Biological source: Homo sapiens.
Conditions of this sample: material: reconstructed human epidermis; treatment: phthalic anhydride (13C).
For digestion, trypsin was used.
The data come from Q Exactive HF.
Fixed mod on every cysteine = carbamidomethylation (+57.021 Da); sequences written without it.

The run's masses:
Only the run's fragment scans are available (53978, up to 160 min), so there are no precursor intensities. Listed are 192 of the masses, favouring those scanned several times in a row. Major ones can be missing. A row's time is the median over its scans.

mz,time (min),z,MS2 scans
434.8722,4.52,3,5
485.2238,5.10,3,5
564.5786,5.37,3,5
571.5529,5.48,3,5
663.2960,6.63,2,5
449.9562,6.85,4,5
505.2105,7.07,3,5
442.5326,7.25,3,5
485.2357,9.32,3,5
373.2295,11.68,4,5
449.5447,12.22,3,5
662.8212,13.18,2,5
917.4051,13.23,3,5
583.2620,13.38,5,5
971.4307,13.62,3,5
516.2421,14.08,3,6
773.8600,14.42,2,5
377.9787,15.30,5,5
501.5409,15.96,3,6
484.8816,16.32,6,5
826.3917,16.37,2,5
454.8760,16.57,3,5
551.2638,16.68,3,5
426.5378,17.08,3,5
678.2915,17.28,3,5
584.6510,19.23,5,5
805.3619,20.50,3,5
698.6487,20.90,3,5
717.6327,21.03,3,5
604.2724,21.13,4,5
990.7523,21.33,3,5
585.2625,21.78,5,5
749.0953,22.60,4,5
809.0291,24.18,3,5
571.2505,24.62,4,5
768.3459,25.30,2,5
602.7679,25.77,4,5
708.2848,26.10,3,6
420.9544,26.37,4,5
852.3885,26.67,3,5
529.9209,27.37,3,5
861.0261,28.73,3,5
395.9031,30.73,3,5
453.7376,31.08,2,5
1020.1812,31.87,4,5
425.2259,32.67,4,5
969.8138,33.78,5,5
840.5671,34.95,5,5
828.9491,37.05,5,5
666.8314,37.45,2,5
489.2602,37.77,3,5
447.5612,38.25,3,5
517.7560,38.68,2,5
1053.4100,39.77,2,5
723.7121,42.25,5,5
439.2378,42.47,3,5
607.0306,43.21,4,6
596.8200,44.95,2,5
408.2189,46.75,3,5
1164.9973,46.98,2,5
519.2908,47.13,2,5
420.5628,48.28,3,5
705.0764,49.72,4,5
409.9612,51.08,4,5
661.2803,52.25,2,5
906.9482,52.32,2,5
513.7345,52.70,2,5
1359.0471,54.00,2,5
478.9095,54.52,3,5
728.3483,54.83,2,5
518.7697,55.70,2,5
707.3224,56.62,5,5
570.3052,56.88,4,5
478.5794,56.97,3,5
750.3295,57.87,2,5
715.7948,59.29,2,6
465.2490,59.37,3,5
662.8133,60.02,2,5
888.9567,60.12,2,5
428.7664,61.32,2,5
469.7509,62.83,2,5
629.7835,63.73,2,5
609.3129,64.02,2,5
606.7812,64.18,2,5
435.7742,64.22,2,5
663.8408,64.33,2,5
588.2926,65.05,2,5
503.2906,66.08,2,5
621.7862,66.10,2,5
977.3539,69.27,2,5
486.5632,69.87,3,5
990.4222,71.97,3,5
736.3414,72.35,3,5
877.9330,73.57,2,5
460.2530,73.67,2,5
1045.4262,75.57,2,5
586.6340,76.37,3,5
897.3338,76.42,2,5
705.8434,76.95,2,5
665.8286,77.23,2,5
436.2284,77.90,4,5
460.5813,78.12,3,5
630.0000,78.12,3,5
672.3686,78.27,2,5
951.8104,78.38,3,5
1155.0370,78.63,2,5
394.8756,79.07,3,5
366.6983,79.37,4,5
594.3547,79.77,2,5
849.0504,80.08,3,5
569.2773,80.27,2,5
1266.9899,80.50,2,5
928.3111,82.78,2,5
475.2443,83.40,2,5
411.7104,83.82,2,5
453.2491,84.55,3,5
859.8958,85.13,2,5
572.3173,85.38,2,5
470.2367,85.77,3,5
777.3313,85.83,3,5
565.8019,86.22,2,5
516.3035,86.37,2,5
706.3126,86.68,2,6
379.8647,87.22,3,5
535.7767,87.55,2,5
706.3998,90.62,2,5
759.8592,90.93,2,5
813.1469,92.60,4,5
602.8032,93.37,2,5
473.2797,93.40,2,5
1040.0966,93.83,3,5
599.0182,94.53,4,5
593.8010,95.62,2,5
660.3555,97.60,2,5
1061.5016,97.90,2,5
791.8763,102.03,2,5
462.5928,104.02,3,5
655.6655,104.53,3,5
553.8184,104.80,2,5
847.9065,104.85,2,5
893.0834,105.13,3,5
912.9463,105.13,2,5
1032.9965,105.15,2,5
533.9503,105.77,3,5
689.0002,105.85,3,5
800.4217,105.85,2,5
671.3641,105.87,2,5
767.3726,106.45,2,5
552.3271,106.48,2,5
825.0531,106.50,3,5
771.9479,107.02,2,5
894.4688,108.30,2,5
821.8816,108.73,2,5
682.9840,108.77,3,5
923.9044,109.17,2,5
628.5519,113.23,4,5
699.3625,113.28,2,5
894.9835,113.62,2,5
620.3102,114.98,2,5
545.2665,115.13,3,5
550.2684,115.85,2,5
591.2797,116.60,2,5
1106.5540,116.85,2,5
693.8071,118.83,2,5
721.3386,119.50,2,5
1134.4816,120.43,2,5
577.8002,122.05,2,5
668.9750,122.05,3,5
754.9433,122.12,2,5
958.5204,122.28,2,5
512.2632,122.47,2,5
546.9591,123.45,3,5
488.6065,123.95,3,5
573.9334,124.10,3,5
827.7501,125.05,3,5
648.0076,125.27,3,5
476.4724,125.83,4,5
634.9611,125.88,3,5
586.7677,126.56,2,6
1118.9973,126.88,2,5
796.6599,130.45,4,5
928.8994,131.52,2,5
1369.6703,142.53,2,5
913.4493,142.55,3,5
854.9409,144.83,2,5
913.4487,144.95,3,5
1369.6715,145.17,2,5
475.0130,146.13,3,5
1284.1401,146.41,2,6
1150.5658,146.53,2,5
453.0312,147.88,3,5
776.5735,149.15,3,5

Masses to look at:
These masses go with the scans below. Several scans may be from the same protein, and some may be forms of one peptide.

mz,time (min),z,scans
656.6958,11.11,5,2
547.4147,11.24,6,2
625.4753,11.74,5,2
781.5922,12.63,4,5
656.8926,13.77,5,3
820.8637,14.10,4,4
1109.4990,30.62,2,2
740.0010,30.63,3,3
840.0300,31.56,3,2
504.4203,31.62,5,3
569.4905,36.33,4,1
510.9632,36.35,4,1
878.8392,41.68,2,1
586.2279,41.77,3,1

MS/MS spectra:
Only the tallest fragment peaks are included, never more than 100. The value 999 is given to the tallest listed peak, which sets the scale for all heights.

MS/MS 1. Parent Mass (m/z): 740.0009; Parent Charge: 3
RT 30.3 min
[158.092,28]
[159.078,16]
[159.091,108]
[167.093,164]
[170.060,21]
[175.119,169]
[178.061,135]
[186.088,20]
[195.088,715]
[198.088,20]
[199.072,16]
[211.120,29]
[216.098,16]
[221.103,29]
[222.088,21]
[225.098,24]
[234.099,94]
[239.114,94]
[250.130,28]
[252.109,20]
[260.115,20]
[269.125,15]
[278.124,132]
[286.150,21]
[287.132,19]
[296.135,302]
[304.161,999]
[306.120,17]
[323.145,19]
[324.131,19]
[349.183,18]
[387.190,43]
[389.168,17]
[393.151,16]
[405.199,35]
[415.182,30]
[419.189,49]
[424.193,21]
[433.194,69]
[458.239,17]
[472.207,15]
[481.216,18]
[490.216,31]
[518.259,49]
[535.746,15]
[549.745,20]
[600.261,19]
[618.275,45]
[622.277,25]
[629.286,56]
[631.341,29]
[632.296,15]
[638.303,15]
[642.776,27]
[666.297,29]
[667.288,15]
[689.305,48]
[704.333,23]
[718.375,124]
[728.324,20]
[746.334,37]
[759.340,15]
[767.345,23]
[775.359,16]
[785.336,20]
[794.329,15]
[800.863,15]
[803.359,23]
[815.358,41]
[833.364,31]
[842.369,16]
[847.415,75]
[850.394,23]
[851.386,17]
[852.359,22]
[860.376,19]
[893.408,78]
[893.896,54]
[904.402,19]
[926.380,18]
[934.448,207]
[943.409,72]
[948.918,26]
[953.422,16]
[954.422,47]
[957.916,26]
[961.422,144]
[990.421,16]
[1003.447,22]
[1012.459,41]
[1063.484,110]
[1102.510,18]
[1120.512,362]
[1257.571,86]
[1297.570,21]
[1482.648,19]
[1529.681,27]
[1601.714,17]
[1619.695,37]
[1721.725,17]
Putative peptide: GHTHGQAGSQHGESESIVDER
Confidence in the match: 99%
Next best: -
Ions assigned: 158.092 y1-NH3; 167.093 a2; 175.119 y1; 186.088 GQ internal; 195.088 b2; 198.088 SQ-H2O internal; 211.120 HT-CO internal; 216.098 SQ internal; 221.103 HT-H2O internal; 239.114 HT internal; 278.124 b3-H2O; 286.150 y2-H2O; 287.132 y2-NH3; 296.135 b3; 304.161 y2; 306.120 HGE-H2O internal; 323.145 HGQ internal; 324.131 HGE internal; 405.199 a4; 415.182 b4-H2O; 419.189 y3; 424.193 THGQ internal; 433.194 b4; 472.207 b5-H2O; 481.216 b10(2+); 490.216 b5; 518.259 y4; 549.745 b11(2+); 600.261 b6-H2O; 618.275 b6; 629.286 y11(2+); 631.341 y5; 642.776 b13(2+); 689.305 b7; 718.375 y6; 728.324 b8-H2O; 746.334 b8; 794.329 b16(2+); 800.863 y15(2+); 815.358 b9-H2O; 833.364 b9; 847.415 y7; 893.408 y17(2+); 934.448 y8; 943.409 b10-H2O; 948.918 b19-H2O(2+); 953.422 y18-NH3(2+); 957.916 b19(2+); 961.422 b10; 1003.447 y19-H2O(2+); 1012.459 y19(2+); 1063.484 y9; 1102.510 y10-H2O; 1120.512 y10; 1257.571 y11; 1529.681 y14

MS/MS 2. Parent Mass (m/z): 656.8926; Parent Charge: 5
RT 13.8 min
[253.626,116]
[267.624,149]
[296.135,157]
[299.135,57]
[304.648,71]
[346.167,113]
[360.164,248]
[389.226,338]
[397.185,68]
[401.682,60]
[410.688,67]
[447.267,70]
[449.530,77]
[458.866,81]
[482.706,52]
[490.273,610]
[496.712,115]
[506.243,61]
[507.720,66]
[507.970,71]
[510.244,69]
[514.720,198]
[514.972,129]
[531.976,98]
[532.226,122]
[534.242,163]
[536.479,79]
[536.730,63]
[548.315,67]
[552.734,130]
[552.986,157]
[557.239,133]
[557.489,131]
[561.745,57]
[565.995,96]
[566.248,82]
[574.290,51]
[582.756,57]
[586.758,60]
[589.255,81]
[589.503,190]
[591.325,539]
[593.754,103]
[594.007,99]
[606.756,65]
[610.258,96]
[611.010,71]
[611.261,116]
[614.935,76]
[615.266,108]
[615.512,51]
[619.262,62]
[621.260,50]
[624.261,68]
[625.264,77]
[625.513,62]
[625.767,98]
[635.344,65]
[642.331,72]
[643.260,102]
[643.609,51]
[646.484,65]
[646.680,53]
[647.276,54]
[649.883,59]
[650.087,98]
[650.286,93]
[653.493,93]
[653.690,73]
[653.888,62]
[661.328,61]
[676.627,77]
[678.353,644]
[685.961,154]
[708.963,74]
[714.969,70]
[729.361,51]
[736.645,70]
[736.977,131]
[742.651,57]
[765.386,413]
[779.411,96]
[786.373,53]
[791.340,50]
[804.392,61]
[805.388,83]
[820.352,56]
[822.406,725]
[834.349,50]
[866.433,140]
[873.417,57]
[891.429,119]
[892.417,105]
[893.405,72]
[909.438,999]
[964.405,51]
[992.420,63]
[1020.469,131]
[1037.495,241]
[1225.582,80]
Putative peptide: HGTTHGQTGDTSGHSQSGHGQSTQSGSSTTGR(cit)R
Confidence in the match: 70%
Next best: HGTTHGQTGDTSGHSQSGHGQSTQSGSSTTGRR(cit) 20%
Ions assigned (first sequence): 267.624 b5(2+); 296.135 b3; 360.164 b7(2+); 389.226 y3; 397.185 b4; 401.682 b8-H2O(2+); 410.688 b8(2+); 458.866 b14(3+); 490.273 y4; 496.712 b10(2+); 506.243 a5; 510.244 y10-H2O(2+); 534.242 b5; 574.290 y5-NH3; 591.325 y5; 610.258 b13-H2O(2+); 619.262 b13(2+); 624.261 b19(3+); 653.493 precursor-NH3(5+); 653.690 precursor-NH3(5+) isotope; 653.888 precursor-NH3(5+) 2nd isotope; 661.328 y6-NH3; 678.353 y6; 685.961 b21(3+); 714.969 b22(3+); 765.386 y7; 791.340 b24(3+); 804.392 y8-H2O; 805.388 y8-NH3; 820.352 b25(3+); 822.406 y8; 891.429 y9-H2O; 892.417 y9-NH3; 909.438 y9; 964.405 b20(2+); 992.420 b10; 1020.469 y10-NH3; 1037.495 y10; 1225.582 y12

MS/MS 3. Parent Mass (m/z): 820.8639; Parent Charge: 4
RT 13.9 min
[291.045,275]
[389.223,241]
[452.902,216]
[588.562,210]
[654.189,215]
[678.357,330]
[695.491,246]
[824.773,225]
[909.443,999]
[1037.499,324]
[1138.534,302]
Putative peptide: HGTTHGQTGDTSGHSQSGHGQSTQSGSSTTGR(cit)R
Confidence in the match: 40%
Next best: -
Ions assigned: 389.223 y3; 678.357 y6; 909.443 y9; 1037.499 y10; 1138.534 y11

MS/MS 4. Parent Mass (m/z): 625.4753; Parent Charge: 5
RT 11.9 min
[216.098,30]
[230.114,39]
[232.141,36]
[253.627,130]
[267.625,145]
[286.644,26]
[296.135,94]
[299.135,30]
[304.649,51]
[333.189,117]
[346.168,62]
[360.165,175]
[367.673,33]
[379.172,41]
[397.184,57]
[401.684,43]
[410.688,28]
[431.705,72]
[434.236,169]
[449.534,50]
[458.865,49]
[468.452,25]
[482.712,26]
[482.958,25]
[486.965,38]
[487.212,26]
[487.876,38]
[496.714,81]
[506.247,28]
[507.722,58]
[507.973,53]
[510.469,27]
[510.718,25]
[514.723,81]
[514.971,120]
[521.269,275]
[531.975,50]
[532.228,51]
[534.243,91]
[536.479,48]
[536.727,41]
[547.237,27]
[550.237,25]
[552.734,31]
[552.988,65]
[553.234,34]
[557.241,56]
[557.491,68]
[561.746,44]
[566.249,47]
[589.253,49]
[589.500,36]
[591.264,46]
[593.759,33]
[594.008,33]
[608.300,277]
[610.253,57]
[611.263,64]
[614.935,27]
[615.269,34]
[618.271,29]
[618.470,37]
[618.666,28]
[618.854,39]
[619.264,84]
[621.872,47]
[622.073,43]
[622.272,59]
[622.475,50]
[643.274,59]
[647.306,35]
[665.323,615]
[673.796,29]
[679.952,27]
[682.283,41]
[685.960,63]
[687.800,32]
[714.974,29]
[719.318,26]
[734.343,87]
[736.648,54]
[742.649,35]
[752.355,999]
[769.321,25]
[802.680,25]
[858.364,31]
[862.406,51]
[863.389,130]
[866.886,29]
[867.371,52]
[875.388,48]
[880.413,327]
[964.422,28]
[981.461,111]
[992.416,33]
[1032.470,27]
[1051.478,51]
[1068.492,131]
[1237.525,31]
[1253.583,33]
Putative peptide: HGTTHGQTGDTSGHSQSGHGQSTQSGSSTTGR
Confidence in the match: 99%
Next best: -
Ions assigned: 216.098 SQ internal; 230.114 QT internal; 232.141 y2; 267.625 b5(2+); 296.135 b3; 333.189 y3; 360.165 b7(2+); 367.673 y8-H2O(2+); 379.172 b4-H2O; 397.184 b4; 401.684 b8-H2O(2+); 410.688 b8(2+); 431.705 y9-H2O(2+); 434.236 y4; 458.865 b14(3+); 487.876 b15(3+); 496.714 b10(2+); 506.247 a5; 521.269 y5; 534.243 b5; 547.237 b11(2+); 591.264 b6; 608.300 y6; 610.253 b13-H2O(2+); 619.264 b13(2+); 621.872 precursor-H2O(5+); 622.073 precursor-NH3(5+); 622.272 precursor-NH3(5+) isotope; 622.475 precursor-NH3(5+) 2nd isotope; 643.274 b20(3+); 647.306 y7-H2O; 665.323 y7; 685.960 b21(3+); 687.800 b14(2+); 714.974 b22(3+); 719.318 b7; 734.343 y8-H2O; 752.355 y8; 858.364 b18-H2O(2+); 862.406 y9-H2O; 863.389 y9-NH3; 866.886 y18-NH3(2+); 867.371 b18(2+); 875.388 y18(2+); 880.413 y9; 964.422 a10; 981.461 y10; 992.416 b10; 1068.492 y11; 1237.525 b13; 1253.583 y13

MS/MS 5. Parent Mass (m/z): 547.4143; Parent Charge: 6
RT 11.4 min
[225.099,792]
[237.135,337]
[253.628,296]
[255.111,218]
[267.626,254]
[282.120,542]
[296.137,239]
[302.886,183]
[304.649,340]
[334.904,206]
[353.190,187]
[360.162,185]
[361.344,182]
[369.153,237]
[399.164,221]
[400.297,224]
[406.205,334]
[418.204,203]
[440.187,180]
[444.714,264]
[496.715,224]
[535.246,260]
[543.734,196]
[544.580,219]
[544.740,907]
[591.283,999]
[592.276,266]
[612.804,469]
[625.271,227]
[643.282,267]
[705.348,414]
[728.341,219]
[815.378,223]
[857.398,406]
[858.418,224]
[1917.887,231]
Compared with scan 4, this peptide measures about 156.10 Da heavier. Recurring here: scan 4's b3, b5(2+), b7(2+), b10(2+) and b20(3+).
Putative peptide: HGTTHGQTGDTSGHSQSGHGQSTQSGSSTTGRR
Confidence in the match: 90%
Next best: -
Ions assigned: 267.626 b5(2+); 282.120 SGH internal; 296.137 b3; 360.162 b7(2+); 369.153 SGHS internal; 496.715 b10(2+); 535.246 y16(3+); 544.580 precursor-NH3(6+); 612.804 y12(2+); 643.282 b20(3+); 705.348 y14(2+)

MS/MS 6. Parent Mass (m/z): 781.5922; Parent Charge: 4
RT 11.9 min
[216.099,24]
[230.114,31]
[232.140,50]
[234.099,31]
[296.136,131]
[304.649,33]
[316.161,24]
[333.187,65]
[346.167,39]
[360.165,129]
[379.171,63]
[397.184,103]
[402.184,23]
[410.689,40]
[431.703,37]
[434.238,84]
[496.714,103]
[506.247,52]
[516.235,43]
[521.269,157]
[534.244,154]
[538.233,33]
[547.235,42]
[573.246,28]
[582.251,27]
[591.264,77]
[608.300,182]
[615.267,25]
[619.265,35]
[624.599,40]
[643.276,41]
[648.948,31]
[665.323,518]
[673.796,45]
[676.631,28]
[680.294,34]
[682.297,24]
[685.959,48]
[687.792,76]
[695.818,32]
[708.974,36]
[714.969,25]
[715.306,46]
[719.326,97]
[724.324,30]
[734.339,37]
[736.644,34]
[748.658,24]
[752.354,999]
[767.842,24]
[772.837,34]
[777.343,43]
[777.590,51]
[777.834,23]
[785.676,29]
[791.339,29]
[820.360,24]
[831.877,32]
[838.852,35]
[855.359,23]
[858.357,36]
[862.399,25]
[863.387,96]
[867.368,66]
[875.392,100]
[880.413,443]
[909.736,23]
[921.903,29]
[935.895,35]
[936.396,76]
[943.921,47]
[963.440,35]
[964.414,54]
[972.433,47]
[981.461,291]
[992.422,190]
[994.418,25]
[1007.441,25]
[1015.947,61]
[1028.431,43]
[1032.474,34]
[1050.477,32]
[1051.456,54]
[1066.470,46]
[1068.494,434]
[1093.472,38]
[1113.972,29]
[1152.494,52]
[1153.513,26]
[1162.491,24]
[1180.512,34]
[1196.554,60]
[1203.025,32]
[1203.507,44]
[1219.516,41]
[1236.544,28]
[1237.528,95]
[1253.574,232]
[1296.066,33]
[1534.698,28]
The same neutral mass as scan 4, at another charge and at about the same time. Recurring here: scan 4's y6, y7, y8, y9, y10, y11, y13 and y18(2+).
Putative peptide: HGTTHGQTGDTSGHSQSGHGQSTQSGSSTTGR
Confidence in the match: 99%
Next best: -
Ions assigned: 216.099 SQ internal; 230.114 QT internal; 232.140 y2; 296.136 b3; 316.161 y3-NH3; 333.187 y3; 360.165 b7(2+); 379.171 b4-H2O; 397.184 b4; 410.689 b8(2+); 431.703 y9-H2O(2+); 434.238 y4; 496.714 b10(2+); 506.247 a5; 516.235 b5-H2O; 521.269 y5; 534.244 b5; 538.233 b11-H2O(2+); 547.235 b11(2+); 573.246 b6-H2O; 591.264 b6; 608.300 y6; 619.265 b13(2+); 643.276 b20(3+); 665.323 y7; 685.959 b21(3+); 687.792 b14(2+); 695.818 y14(2+); 714.969 b22(3+); 715.306 b22(3+) isotope; 719.326 b7; 724.324 y15(2+); 734.339 y8-H2O; 748.658 b23(3+); 752.354 y8; 767.842 y16(2+); 777.343 precursor-NH3(4+); 777.590 precursor-NH3(4+) isotope; 777.834 precursor-NH3(4+) 2nd isotope; 791.339 b24(3+); 820.360 b8; 831.877 y17(2+); 838.852 b17(2+); 858.357 b18-H2O(2+); 862.399 y9-H2O; 863.387 y9-NH3; 867.368 b18(2+); 875.392 y18(2+); 880.413 y9; 909.736 y28(3+); 935.895 b19(2+); 936.396 b19(2+) isotope; 943.921 y19(2+); 963.440 y10-H2O; 964.414 b20(2+); 972.433 y20(2+); 981.461 y10; 992.422 b10; 1007.441 y21-NH3(2+); 1015.947 y21(2+); 1028.431 b21(2+); 1050.477 y11-H2O; 1051.456 y11-NH3; 1066.470 y22(2+); 1068.494 y11; 1093.472 b11; 1113.972 b23-NH3(2+); 1152.494 y24(2+); 1162.491 b12-H2O; 1180.512 b12; 1196.554 y12; 1203.025 y25(2+); 1219.516 b13-H2O; 1236.544 y13-NH3; 1237.528 b13; 1253.574 y13; 1534.698 y16

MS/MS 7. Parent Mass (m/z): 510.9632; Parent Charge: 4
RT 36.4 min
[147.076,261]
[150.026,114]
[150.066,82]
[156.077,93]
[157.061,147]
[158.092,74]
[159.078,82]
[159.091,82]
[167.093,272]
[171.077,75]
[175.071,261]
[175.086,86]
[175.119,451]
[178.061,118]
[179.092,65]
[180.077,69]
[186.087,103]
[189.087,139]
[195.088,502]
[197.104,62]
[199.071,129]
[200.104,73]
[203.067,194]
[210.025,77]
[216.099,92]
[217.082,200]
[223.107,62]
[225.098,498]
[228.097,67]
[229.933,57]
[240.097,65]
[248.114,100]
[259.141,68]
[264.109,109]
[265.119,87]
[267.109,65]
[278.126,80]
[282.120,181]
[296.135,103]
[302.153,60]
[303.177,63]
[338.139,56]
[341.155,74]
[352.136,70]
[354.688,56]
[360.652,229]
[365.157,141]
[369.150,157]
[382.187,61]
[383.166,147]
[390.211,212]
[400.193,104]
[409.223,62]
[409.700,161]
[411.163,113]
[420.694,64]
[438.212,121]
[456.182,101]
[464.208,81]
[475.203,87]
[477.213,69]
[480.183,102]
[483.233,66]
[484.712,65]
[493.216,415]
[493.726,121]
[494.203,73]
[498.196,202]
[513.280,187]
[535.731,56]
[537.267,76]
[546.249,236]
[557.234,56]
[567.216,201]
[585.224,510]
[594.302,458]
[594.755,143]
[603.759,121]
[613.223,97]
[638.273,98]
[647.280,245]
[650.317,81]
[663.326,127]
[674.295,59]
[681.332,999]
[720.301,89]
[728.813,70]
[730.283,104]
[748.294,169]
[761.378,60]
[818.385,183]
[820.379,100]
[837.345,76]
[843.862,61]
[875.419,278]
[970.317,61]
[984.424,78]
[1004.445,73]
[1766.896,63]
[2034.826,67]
Putative peptide: SSGHSEYSDSEGHSGFSQR
Confidence in the match: 99%
Next best: -
Ions assigned: 147.076 a2; 157.061 b2-H2O; 158.092 y1-NH3; 167.093 GH-CO internal; 175.071 b2; 175.119 y1; 189.087 SE-CO internal; 195.088 GH internal; 197.104 HS-CO internal; 199.071 SE-H2O internal; 203.067 SD internal; 216.099 SQ internal; 217.082 SE internal; 225.098 HS internal; 264.109 SGH-H2O internal; 282.120 SGH internal; 303.177 y2; 341.155 a4; 369.150 b4; 390.211 y3; 409.700 y7(2+); 411.163 GHSE internal; 438.212 y8(2+); 456.182 b5; 493.726 y9-H2O(2+); 546.249 y10(2+); 557.234 a6; 567.216 b6-H2O; 585.224 b6; 594.302 y5; 594.755 y11-H2O(2+); 603.759 y11(2+); 638.273 y12-H2O(2+); 647.280 y12(2+); 663.326 y6-H2O; 681.332 y6; 720.301 y13-NH3(2+); 728.813 y13(2+); 730.283 b7-H2O; 748.294 b7; 818.385 y7; 875.419 y8; 1004.445 y9

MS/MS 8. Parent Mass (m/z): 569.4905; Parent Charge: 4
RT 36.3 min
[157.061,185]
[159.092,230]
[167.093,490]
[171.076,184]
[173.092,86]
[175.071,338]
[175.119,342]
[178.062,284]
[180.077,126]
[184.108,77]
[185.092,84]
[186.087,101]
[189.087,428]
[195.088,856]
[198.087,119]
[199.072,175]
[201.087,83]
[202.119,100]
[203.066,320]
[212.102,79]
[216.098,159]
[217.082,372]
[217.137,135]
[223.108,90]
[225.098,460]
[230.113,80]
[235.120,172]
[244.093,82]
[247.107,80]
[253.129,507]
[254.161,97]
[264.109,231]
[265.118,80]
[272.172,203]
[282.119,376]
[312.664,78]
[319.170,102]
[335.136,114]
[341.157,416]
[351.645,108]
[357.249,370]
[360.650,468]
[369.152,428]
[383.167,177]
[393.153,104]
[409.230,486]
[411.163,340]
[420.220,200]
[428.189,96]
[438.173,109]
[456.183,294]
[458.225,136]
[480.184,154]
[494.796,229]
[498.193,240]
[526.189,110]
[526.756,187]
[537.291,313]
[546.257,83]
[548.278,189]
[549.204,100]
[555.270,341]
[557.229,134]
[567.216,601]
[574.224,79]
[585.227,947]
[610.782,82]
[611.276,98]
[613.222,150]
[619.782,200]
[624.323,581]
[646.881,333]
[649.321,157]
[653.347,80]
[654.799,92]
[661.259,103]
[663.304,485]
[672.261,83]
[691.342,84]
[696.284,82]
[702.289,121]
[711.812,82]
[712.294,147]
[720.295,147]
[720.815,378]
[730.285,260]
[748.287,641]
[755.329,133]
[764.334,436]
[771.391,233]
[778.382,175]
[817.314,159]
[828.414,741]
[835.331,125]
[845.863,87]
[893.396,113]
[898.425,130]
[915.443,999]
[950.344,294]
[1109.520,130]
Against scan 7, this peptide measures about 234.11 Da heavier. Shared peaks include scan 7's b2, b4, b5, b6 and b7. Shifted by that mass: scan 7's y1 to 409.230 (y3 here), y2 to 537.291 (y4 here), y3 to 624.323 (y5 here), y5 to 828.414 (y7 here), y6 to 915.443 (y8 here).
Putative peptide: SSGHSEYSDSEGHSGFSQRPH
Confidence in the match: 99%
Next best: -
Ions assigned: 157.061 b2-H2O; 167.093 GH-CO internal; 175.071 b2; 189.087 SE-CO internal; 195.088 GH internal; 198.087 SQ-H2O internal; 199.072 SE-H2O internal; 203.066 SD internal; 216.098 SQ internal; 217.082 SE internal; 225.098 HS internal; 235.120 y2-H2O; 253.129 y2; 254.161 RP internal; 264.109 SGH-H2O internal; 282.119 SGH internal; 312.664 y5(2+); 341.157 a4; 369.152 b4; 409.230 y3; 411.163 GHSE internal; 428.189 a5; 438.173 b5-H2O; 456.183 b5; 458.225 y8(2+); 526.756 y9(2+); 537.291 y4; 546.257 y10-H2O(2+); 555.270 y10(2+); 557.229 a6; 567.216 b6-H2O; 585.227 b6; 610.782 y11-H2O(2+); 611.276 y11-NH3(2+); 619.782 y11(2+); 624.323 y5; 663.304 y12(2+); 711.812 y13-H2O(2+); 720.295 a7; 720.815 y13(2+); 730.285 b7-H2O; 748.287 b7; 755.329 y14-H2O(2+); 764.334 y14(2+); 771.391 y6; 817.314 b8-H2O; 828.414 y7; 835.331 b8; 845.863 y15(2+); 898.425 y8-NH3; 915.443 y8; 950.344 b9; 1109.520 y10

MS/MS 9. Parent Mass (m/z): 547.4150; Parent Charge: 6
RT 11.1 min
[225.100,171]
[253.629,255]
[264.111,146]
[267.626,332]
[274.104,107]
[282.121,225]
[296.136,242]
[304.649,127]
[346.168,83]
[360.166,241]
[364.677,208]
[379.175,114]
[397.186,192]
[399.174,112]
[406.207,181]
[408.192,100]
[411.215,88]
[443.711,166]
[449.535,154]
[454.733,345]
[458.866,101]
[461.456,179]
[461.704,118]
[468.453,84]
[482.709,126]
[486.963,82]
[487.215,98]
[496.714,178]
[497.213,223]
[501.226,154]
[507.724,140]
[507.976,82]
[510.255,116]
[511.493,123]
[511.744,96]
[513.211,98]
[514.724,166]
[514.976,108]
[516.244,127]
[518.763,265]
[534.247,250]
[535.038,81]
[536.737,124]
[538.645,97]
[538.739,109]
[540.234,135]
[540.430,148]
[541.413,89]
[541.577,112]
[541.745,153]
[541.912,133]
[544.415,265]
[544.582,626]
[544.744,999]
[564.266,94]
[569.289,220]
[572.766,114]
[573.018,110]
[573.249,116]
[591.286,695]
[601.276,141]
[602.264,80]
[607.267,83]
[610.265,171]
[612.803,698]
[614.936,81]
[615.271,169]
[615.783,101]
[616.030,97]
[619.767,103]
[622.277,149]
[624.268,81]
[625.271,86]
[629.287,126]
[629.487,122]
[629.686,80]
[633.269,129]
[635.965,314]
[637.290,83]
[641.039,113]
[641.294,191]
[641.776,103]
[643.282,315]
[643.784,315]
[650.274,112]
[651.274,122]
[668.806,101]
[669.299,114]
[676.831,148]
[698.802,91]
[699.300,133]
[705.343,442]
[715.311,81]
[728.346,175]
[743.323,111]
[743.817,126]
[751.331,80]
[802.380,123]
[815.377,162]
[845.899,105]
Same precursor as scan 5 and at about the same time. Recurring here: scan 5's b3, b5(2+), b7(2+), b10(2+), y12(2+) and y14(2+).
Putative peptide: HGTTHGQTGDTSGHSQSGHGQSTQSGSSTTGRR
Confidence in the match: 99%
Next best: -
Ions assigned: 264.111 SGH-H2O internal; 267.626 b5(2+); 274.104 TGD internal; 282.121 SGH internal; 296.136 b3; 360.166 b7(2+); 379.175 b4-H2O; 397.186 b4; 411.215 y8(2+); 454.733 y9(2+); 458.866 b14(3+); 496.714 b10(2+); 497.213 b10(2+) isotope; 518.763 y10(2+); 534.247 b5; 544.415 precursor-H2O(6+); 544.582 precursor-NH3(6+); 544.744 precursor-NH3(6+) isotope; 564.266 y17(3+); 569.289 y11(2+); 573.249 b6-H2O; 610.265 b13-H2O(2+); 612.803 y12(2+); 624.268 b19(3+); 635.965 y19(3+); 676.831 y13(2+); 705.343 y14(2+); 802.380 y16(2+); 845.899 y17(2+)

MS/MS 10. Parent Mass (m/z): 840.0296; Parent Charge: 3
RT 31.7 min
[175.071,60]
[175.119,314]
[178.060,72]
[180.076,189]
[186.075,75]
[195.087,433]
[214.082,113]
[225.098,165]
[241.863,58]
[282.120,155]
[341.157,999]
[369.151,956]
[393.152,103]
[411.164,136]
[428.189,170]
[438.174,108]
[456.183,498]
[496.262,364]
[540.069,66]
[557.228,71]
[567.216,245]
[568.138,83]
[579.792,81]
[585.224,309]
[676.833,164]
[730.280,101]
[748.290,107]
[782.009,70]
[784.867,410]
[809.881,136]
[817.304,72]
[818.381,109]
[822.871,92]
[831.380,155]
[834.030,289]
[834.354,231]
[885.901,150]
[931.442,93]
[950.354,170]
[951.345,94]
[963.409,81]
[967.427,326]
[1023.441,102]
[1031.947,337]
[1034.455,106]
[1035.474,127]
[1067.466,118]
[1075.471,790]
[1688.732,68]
Against scan 8, the neutral mass is about 243.13 Da heavier. Recurring here: that scan's b2, b4, b5, b6, b7 and b9. Moved by the same mass, divided by the ion's charge: that scan's y2 to 496.262 (y4 here), y8(2+) to 579.792 (y10(2+) here), y10(2+) to 676.833 (y12(2+) here), y12(2+) to 784.867 (y14(2+) here), y14(2+) to 885.901 (y16(2+) here).
Putative peptide: SSGHSEYSDSEGHSGFSQRPHSR
Confidence in the match: 90%
Next best: -
Ions assigned: 175.071 b2; 175.119 y1; 195.087 GH internal; 214.082 b3-H2O; 225.098 HS internal; 282.120 SGH internal; 341.157 a4; 369.151 b4; 411.164 GHSE internal; 428.189 a5; 438.174 b5-H2O; 456.183 b5; 496.262 y4; 557.228 a6; 567.216 b6-H2O; 579.792 y10(2+); 585.224 b6; 676.833 y12(2+); 730.280 b7-H2O; 748.290 b7; 782.009 y21(3+); 784.867 y14(2+); 817.304 b8-H2O; 834.030 precursor-H2O(3+); 834.354 precursor-NH3(3+); 885.901 y16(2+); 950.354 b9; 967.427 y17(2+); 1023.441 y18-NH3(2+); 1031.947 y18(2+); 1075.471 y19(2+)

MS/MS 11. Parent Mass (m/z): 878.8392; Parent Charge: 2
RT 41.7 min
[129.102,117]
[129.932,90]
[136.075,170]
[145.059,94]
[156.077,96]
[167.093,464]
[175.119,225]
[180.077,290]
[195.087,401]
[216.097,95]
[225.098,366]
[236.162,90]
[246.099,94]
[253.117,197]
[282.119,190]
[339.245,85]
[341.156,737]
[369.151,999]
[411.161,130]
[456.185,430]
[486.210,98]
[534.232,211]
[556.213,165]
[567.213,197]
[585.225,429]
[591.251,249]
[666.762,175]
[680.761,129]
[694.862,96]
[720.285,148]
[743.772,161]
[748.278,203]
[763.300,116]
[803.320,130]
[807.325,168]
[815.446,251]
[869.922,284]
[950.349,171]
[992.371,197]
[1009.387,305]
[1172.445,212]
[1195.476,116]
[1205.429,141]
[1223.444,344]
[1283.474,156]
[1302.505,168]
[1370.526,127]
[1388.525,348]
Relative to scan 7, the neutral mass is about 284.16 Da lighter. The peaks in common include scan 7's b4, b5, b6 and b7. Moved by the same mass: scan 7's y7 to 534.232 (y5 here), y8 to 591.251 (y6 here), y9 to 720.285 (y7 here).
Putative peptide: SSGHSEYSDSEGHSGFS
Confidence in the match: 99%
Next best: -
Ions assigned: 136.075 immonium Y; 145.059 SG internal; 167.093 GH-CO internal; 195.087 GH internal; 225.098 HS internal; 253.117 y2; 282.119 SGH internal; 341.156 a4; 369.151 b4; 411.161 GHSE internal; 456.185 b5; 534.232 y5; 567.213 b6-H2O; 585.225 b6; 591.251 y6; 680.761 b13(2+); 720.285 y7; 743.772 b15-H2O(2+); 748.278 b7; 763.300 y14(2+); 807.325 y8; 950.349 b9; 1009.387 y10; 1172.445 y11; 1205.429 b12-H2O; 1223.444 b12; 1283.474 y12-H2O; 1370.526 y13-H2O; 1388.525 y13

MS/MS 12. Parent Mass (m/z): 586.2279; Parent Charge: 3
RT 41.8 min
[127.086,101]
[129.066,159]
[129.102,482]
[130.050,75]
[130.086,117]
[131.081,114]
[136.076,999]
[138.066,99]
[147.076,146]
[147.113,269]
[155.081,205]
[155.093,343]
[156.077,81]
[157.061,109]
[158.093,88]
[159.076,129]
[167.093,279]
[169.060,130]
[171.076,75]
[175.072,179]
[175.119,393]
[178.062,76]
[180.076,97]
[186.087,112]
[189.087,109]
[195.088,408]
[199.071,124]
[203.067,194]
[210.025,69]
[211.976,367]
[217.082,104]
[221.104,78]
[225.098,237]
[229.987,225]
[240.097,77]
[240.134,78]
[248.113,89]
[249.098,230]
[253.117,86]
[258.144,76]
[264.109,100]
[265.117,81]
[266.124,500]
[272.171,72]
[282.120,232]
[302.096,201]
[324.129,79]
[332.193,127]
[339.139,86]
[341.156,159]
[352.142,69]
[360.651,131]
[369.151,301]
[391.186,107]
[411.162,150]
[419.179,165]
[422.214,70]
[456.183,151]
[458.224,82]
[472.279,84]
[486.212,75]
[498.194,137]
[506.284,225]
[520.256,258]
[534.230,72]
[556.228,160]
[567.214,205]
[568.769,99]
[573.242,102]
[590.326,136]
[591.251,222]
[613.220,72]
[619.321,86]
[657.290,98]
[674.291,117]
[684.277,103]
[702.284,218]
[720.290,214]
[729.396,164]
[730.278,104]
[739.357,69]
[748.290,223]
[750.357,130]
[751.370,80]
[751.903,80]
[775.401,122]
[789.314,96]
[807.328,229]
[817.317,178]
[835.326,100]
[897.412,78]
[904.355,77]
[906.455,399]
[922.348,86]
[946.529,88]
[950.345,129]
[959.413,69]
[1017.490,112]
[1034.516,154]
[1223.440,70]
Same neutral mass as scan 11, in a different charge state and at about the same time. Recurring here: scan 11's b7, b9, b12, y2, y5, y6, y7 and y8.
Putative peptide: SSGHSEYSDSEGHSGFS
Confidence in the match: 99%
Next best: -
Ions assigned: 136.076 immonium Y; 147.076 a2; 157.061 b2-H2O; 175.072 b2; 253.117 y2; 264.109 SGH-H2O internal; 282.120 SGH internal; 324.129 EGH internal; 339.139 GHSG internal; 341.156 a4; 360.651 y7(2+); 369.151 b4; 411.162 GHSE internal; 456.183 b5; 534.230 y5; 567.214 b6-H2O; 573.242 y6-H2O; 591.251 y6; 702.284 y7-H2O; 720.290 y7; 730.278 b7-H2O; 748.290 b7; 789.314 y8-H2O; 807.328 y8; 817.317 b8-H2O; 835.326 b8; 922.348 y9; 950.345 b9; 1223.440 b12

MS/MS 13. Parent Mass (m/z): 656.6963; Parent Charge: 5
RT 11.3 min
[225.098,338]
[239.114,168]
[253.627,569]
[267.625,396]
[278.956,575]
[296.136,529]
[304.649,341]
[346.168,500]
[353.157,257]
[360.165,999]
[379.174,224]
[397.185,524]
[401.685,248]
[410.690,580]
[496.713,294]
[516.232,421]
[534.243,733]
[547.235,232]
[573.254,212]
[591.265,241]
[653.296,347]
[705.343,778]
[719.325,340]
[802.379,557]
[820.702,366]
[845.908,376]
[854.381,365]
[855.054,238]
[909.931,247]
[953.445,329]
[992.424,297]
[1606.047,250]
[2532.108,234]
Same neutral mass as scan 9, at another charge and at about the same time. Recurring here: scan 9's b3, b4, b5, b5(2+), b7(2+), b10(2+), y14(2+) and y16(2+).
Putative peptide: HGTTHGQTGDTSGHSQSGHGQSTQSGSSTTGRR
Confidence in the match: 90%
Next best: -
Ions assigned: 225.098 HS internal; 239.114 TH internal; 267.625 b5(2+); 296.136 b3; 353.157 HSQ internal; 360.165 b7(2+); 379.174 b4-H2O; 397.185 b4; 401.685 b8-H2O(2+); 410.690 b8(2+); 496.713 b10(2+); 516.232 b5-H2O; 534.243 b5; 547.235 b11(2+); 573.254 b6-H2O; 591.265 b6; 653.296 precursor-NH3(5+); 705.343 y14(2+); 719.325 b7; 802.379 y16(2+); 820.702 y25(3+); 854.381 y26(3+); 909.931 y18(2+); 953.445 y19(2+); 992.424 b10

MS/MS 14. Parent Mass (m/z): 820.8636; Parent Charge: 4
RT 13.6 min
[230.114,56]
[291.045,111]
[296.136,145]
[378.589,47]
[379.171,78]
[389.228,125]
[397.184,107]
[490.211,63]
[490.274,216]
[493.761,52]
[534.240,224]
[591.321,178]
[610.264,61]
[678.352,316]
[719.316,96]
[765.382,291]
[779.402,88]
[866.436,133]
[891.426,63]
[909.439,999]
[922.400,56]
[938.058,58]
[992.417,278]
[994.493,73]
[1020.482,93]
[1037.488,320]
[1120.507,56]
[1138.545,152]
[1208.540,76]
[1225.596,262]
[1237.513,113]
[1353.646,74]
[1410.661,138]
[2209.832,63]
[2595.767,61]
Relative to scan 9, this peptide measures about 0.98 Da heavier. The peaks in common include scan 9's b3, b4 and b5.
Putative peptide: HGTTHGQTGDTSGHSQSGHGQSTQSGSSTTGR(cit)R
Confidence in the match: 85%
Next best: -
Ions assigned: 230.114 QT internal; 296.136 b3; 379.171 b4-H2O; 389.228 y3; 397.184 b4; 490.274 y4; 534.240 b5; 591.321 y5; 610.264 b13-H2O(2+); 678.352 y6; 719.316 b7; 765.382 y7; 891.426 y9-H2O; 909.439 y9; 992.417 b10; 1020.482 y10-NH3; 1037.488 y10; 1138.545 y11; 1208.540 y12-NH3; 1225.596 y12; 1237.513 b13; 1353.646 y13; 1410.661 y14

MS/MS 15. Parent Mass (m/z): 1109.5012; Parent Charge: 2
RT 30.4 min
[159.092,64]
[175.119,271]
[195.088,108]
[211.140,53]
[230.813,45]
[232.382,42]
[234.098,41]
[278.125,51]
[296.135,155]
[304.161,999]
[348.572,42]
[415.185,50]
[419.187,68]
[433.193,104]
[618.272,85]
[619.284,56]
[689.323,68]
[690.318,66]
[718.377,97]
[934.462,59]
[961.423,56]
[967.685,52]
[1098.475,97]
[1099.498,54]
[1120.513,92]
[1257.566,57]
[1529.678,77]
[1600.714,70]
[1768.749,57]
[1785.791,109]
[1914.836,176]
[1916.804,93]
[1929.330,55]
The same neutral mass as scan 1, at another charge and at about the same time. Shared peaks include that scan's y1, y2, y3, y6, y8, y10, y11 and y14.
Putative peptide: GHTHGQAGSQHGESESIVDER
Confidence in the match: 99%
Next best: -
Ions assigned: 175.119 y1; 195.088 b2; 278.125 b3-H2O; 296.135 b3; 304.161 y2; 415.185 b4-H2O; 419.187 y3; 433.193 b4; 618.272 b6; 689.323 b7; 718.377 y6; 934.462 y8; 961.423 b10; 1098.475 b11; 1120.513 y10; 1257.566 y11; 1529.678 y14; 1600.714 y15; 1768.749 y17-NH3; 1785.791 y17; 1914.836 b19

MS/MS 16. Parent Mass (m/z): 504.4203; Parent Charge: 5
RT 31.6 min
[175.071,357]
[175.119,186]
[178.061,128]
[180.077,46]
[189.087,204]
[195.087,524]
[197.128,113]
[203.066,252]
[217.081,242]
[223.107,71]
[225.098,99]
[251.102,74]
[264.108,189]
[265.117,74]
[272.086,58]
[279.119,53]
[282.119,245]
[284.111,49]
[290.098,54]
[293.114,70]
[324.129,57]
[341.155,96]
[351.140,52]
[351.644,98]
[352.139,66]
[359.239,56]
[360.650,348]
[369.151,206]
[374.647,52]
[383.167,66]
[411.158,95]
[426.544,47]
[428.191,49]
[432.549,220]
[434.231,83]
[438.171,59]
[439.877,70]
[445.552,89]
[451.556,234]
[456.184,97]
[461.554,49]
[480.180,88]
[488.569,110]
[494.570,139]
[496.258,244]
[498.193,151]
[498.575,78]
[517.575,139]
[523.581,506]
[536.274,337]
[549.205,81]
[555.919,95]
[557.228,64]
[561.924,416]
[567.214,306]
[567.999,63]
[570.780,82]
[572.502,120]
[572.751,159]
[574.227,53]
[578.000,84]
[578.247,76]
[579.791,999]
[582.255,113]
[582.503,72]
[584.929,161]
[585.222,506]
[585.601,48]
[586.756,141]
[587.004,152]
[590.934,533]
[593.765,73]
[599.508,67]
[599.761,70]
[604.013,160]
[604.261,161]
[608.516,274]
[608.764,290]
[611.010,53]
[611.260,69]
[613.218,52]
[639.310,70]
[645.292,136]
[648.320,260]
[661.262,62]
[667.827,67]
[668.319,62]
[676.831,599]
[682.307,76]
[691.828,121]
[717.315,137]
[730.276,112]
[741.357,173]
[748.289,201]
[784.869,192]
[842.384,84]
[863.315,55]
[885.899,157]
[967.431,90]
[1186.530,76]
Same neutral mass as scan 10, in a different charge state and at about the same time. Recurring here: that scan's b7, y1, y4, y10(2+), y12(2+), y14(2+), y16(2+) and y17(2+).
Putative peptide: SSGHSEYSDSEGHSGFSQRPHSR
Confidence in the match: 99%
Next best: -
Ions assigned: 175.071 b2; 175.119 y1; 189.087 SE-CO internal; 195.087 GH internal; 203.066 SD internal; 217.081 SE internal; 223.107 YS-CO internal; 225.098 HS internal; 251.102 YS internal; 264.108 SGH-H2O internal; 272.086 SDS-H2O internal; 282.119 SGH internal; 284.111 b6-H2O(2+); 290.098 SDS internal; 293.114 b6(2+); 324.129 EGH internal; 341.155 a4; 351.140 b4-H2O; 369.151 b4; 374.647 b7(2+); 411.158 GHSE internal; 428.191 a5; 432.549 y11(3+); 434.231 y7(2+); 438.171 b5-H2O; 451.556 y12(3+); 456.184 b5; 494.570 y13(3+); 496.258 y4; 523.581 y14(3+); 536.274 y9(2+); 557.228 a6; 561.924 y15(3+); 567.214 b6-H2O; 570.780 y10-H2O(2+); 579.791 y10(2+); 585.222 b6; 590.934 y16(3+); 639.310 y11-H2O(2+); 645.292 y17(3+); 648.320 y11(2+); 667.827 y12-H2O(2+); 668.319 y12-NH3(2+); 676.831 y12(2+); 717.315 y19(3+); 730.276 b7-H2O; 741.357 y13(2+); 748.289 b7; 784.869 y14(2+); 842.384 y15(2+); 885.899 y16(2+); 967.431 y17(2+)

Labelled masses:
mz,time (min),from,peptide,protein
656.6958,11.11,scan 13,HGTTHGQTGDTSGHSQSGHGQSTQSGSSTTGRR,FLG2
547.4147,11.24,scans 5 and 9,HGTTHGQTGDTSGHSQSGHGQSTQSGSSTTGRR,FLG2
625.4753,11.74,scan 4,HGTTHGQTGDTSGHSQSGHGQSTQSGSSTTGR,FLG2
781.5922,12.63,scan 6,HGTTHGQTGDTSGHSQSGHGQSTQSGSSTTGR,FLG2
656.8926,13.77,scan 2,HGTTHGQTGDTSGHSQSGHGQSTQSGSSTTGR(cit)R (site uncertain),FLG2
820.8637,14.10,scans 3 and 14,HGTTHGQTGDTSGHSQSGHGQSTQSGSSTTGR(cit)R,FLG2
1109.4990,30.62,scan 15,GHTHGQAGSQHGESESIVDER,FLG2
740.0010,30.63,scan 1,GHTHGQAGSQHGESESIVDER,FLG2
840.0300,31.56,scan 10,SSGHSEYSDSEGHSGFSQRPHSR,FLG2
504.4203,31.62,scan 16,SSGHSEYSDSEGHSGFSQRPHSR,FLG2
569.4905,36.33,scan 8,SSGHSEYSDSEGHSGFSQRPH,FLG2
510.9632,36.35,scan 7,SSGHSEYSDSEGHSGFSQR,FLG2
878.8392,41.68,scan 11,SSGHSEYSDSEGHSGFS,FLG2
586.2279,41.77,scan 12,SSGHSEYSDSEGHSGFS,FLG2

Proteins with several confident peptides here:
- Scans 1, 2, 4, 5, 6, 7, 8, 9, 10, 11, 12, 13, 14, 15 and 16: 7 peptides of Filaggrin-2 (FLG2, Q5D862). These scans cover residues 1800-1876 of its 2391 residues. Scan 3 may belong here too.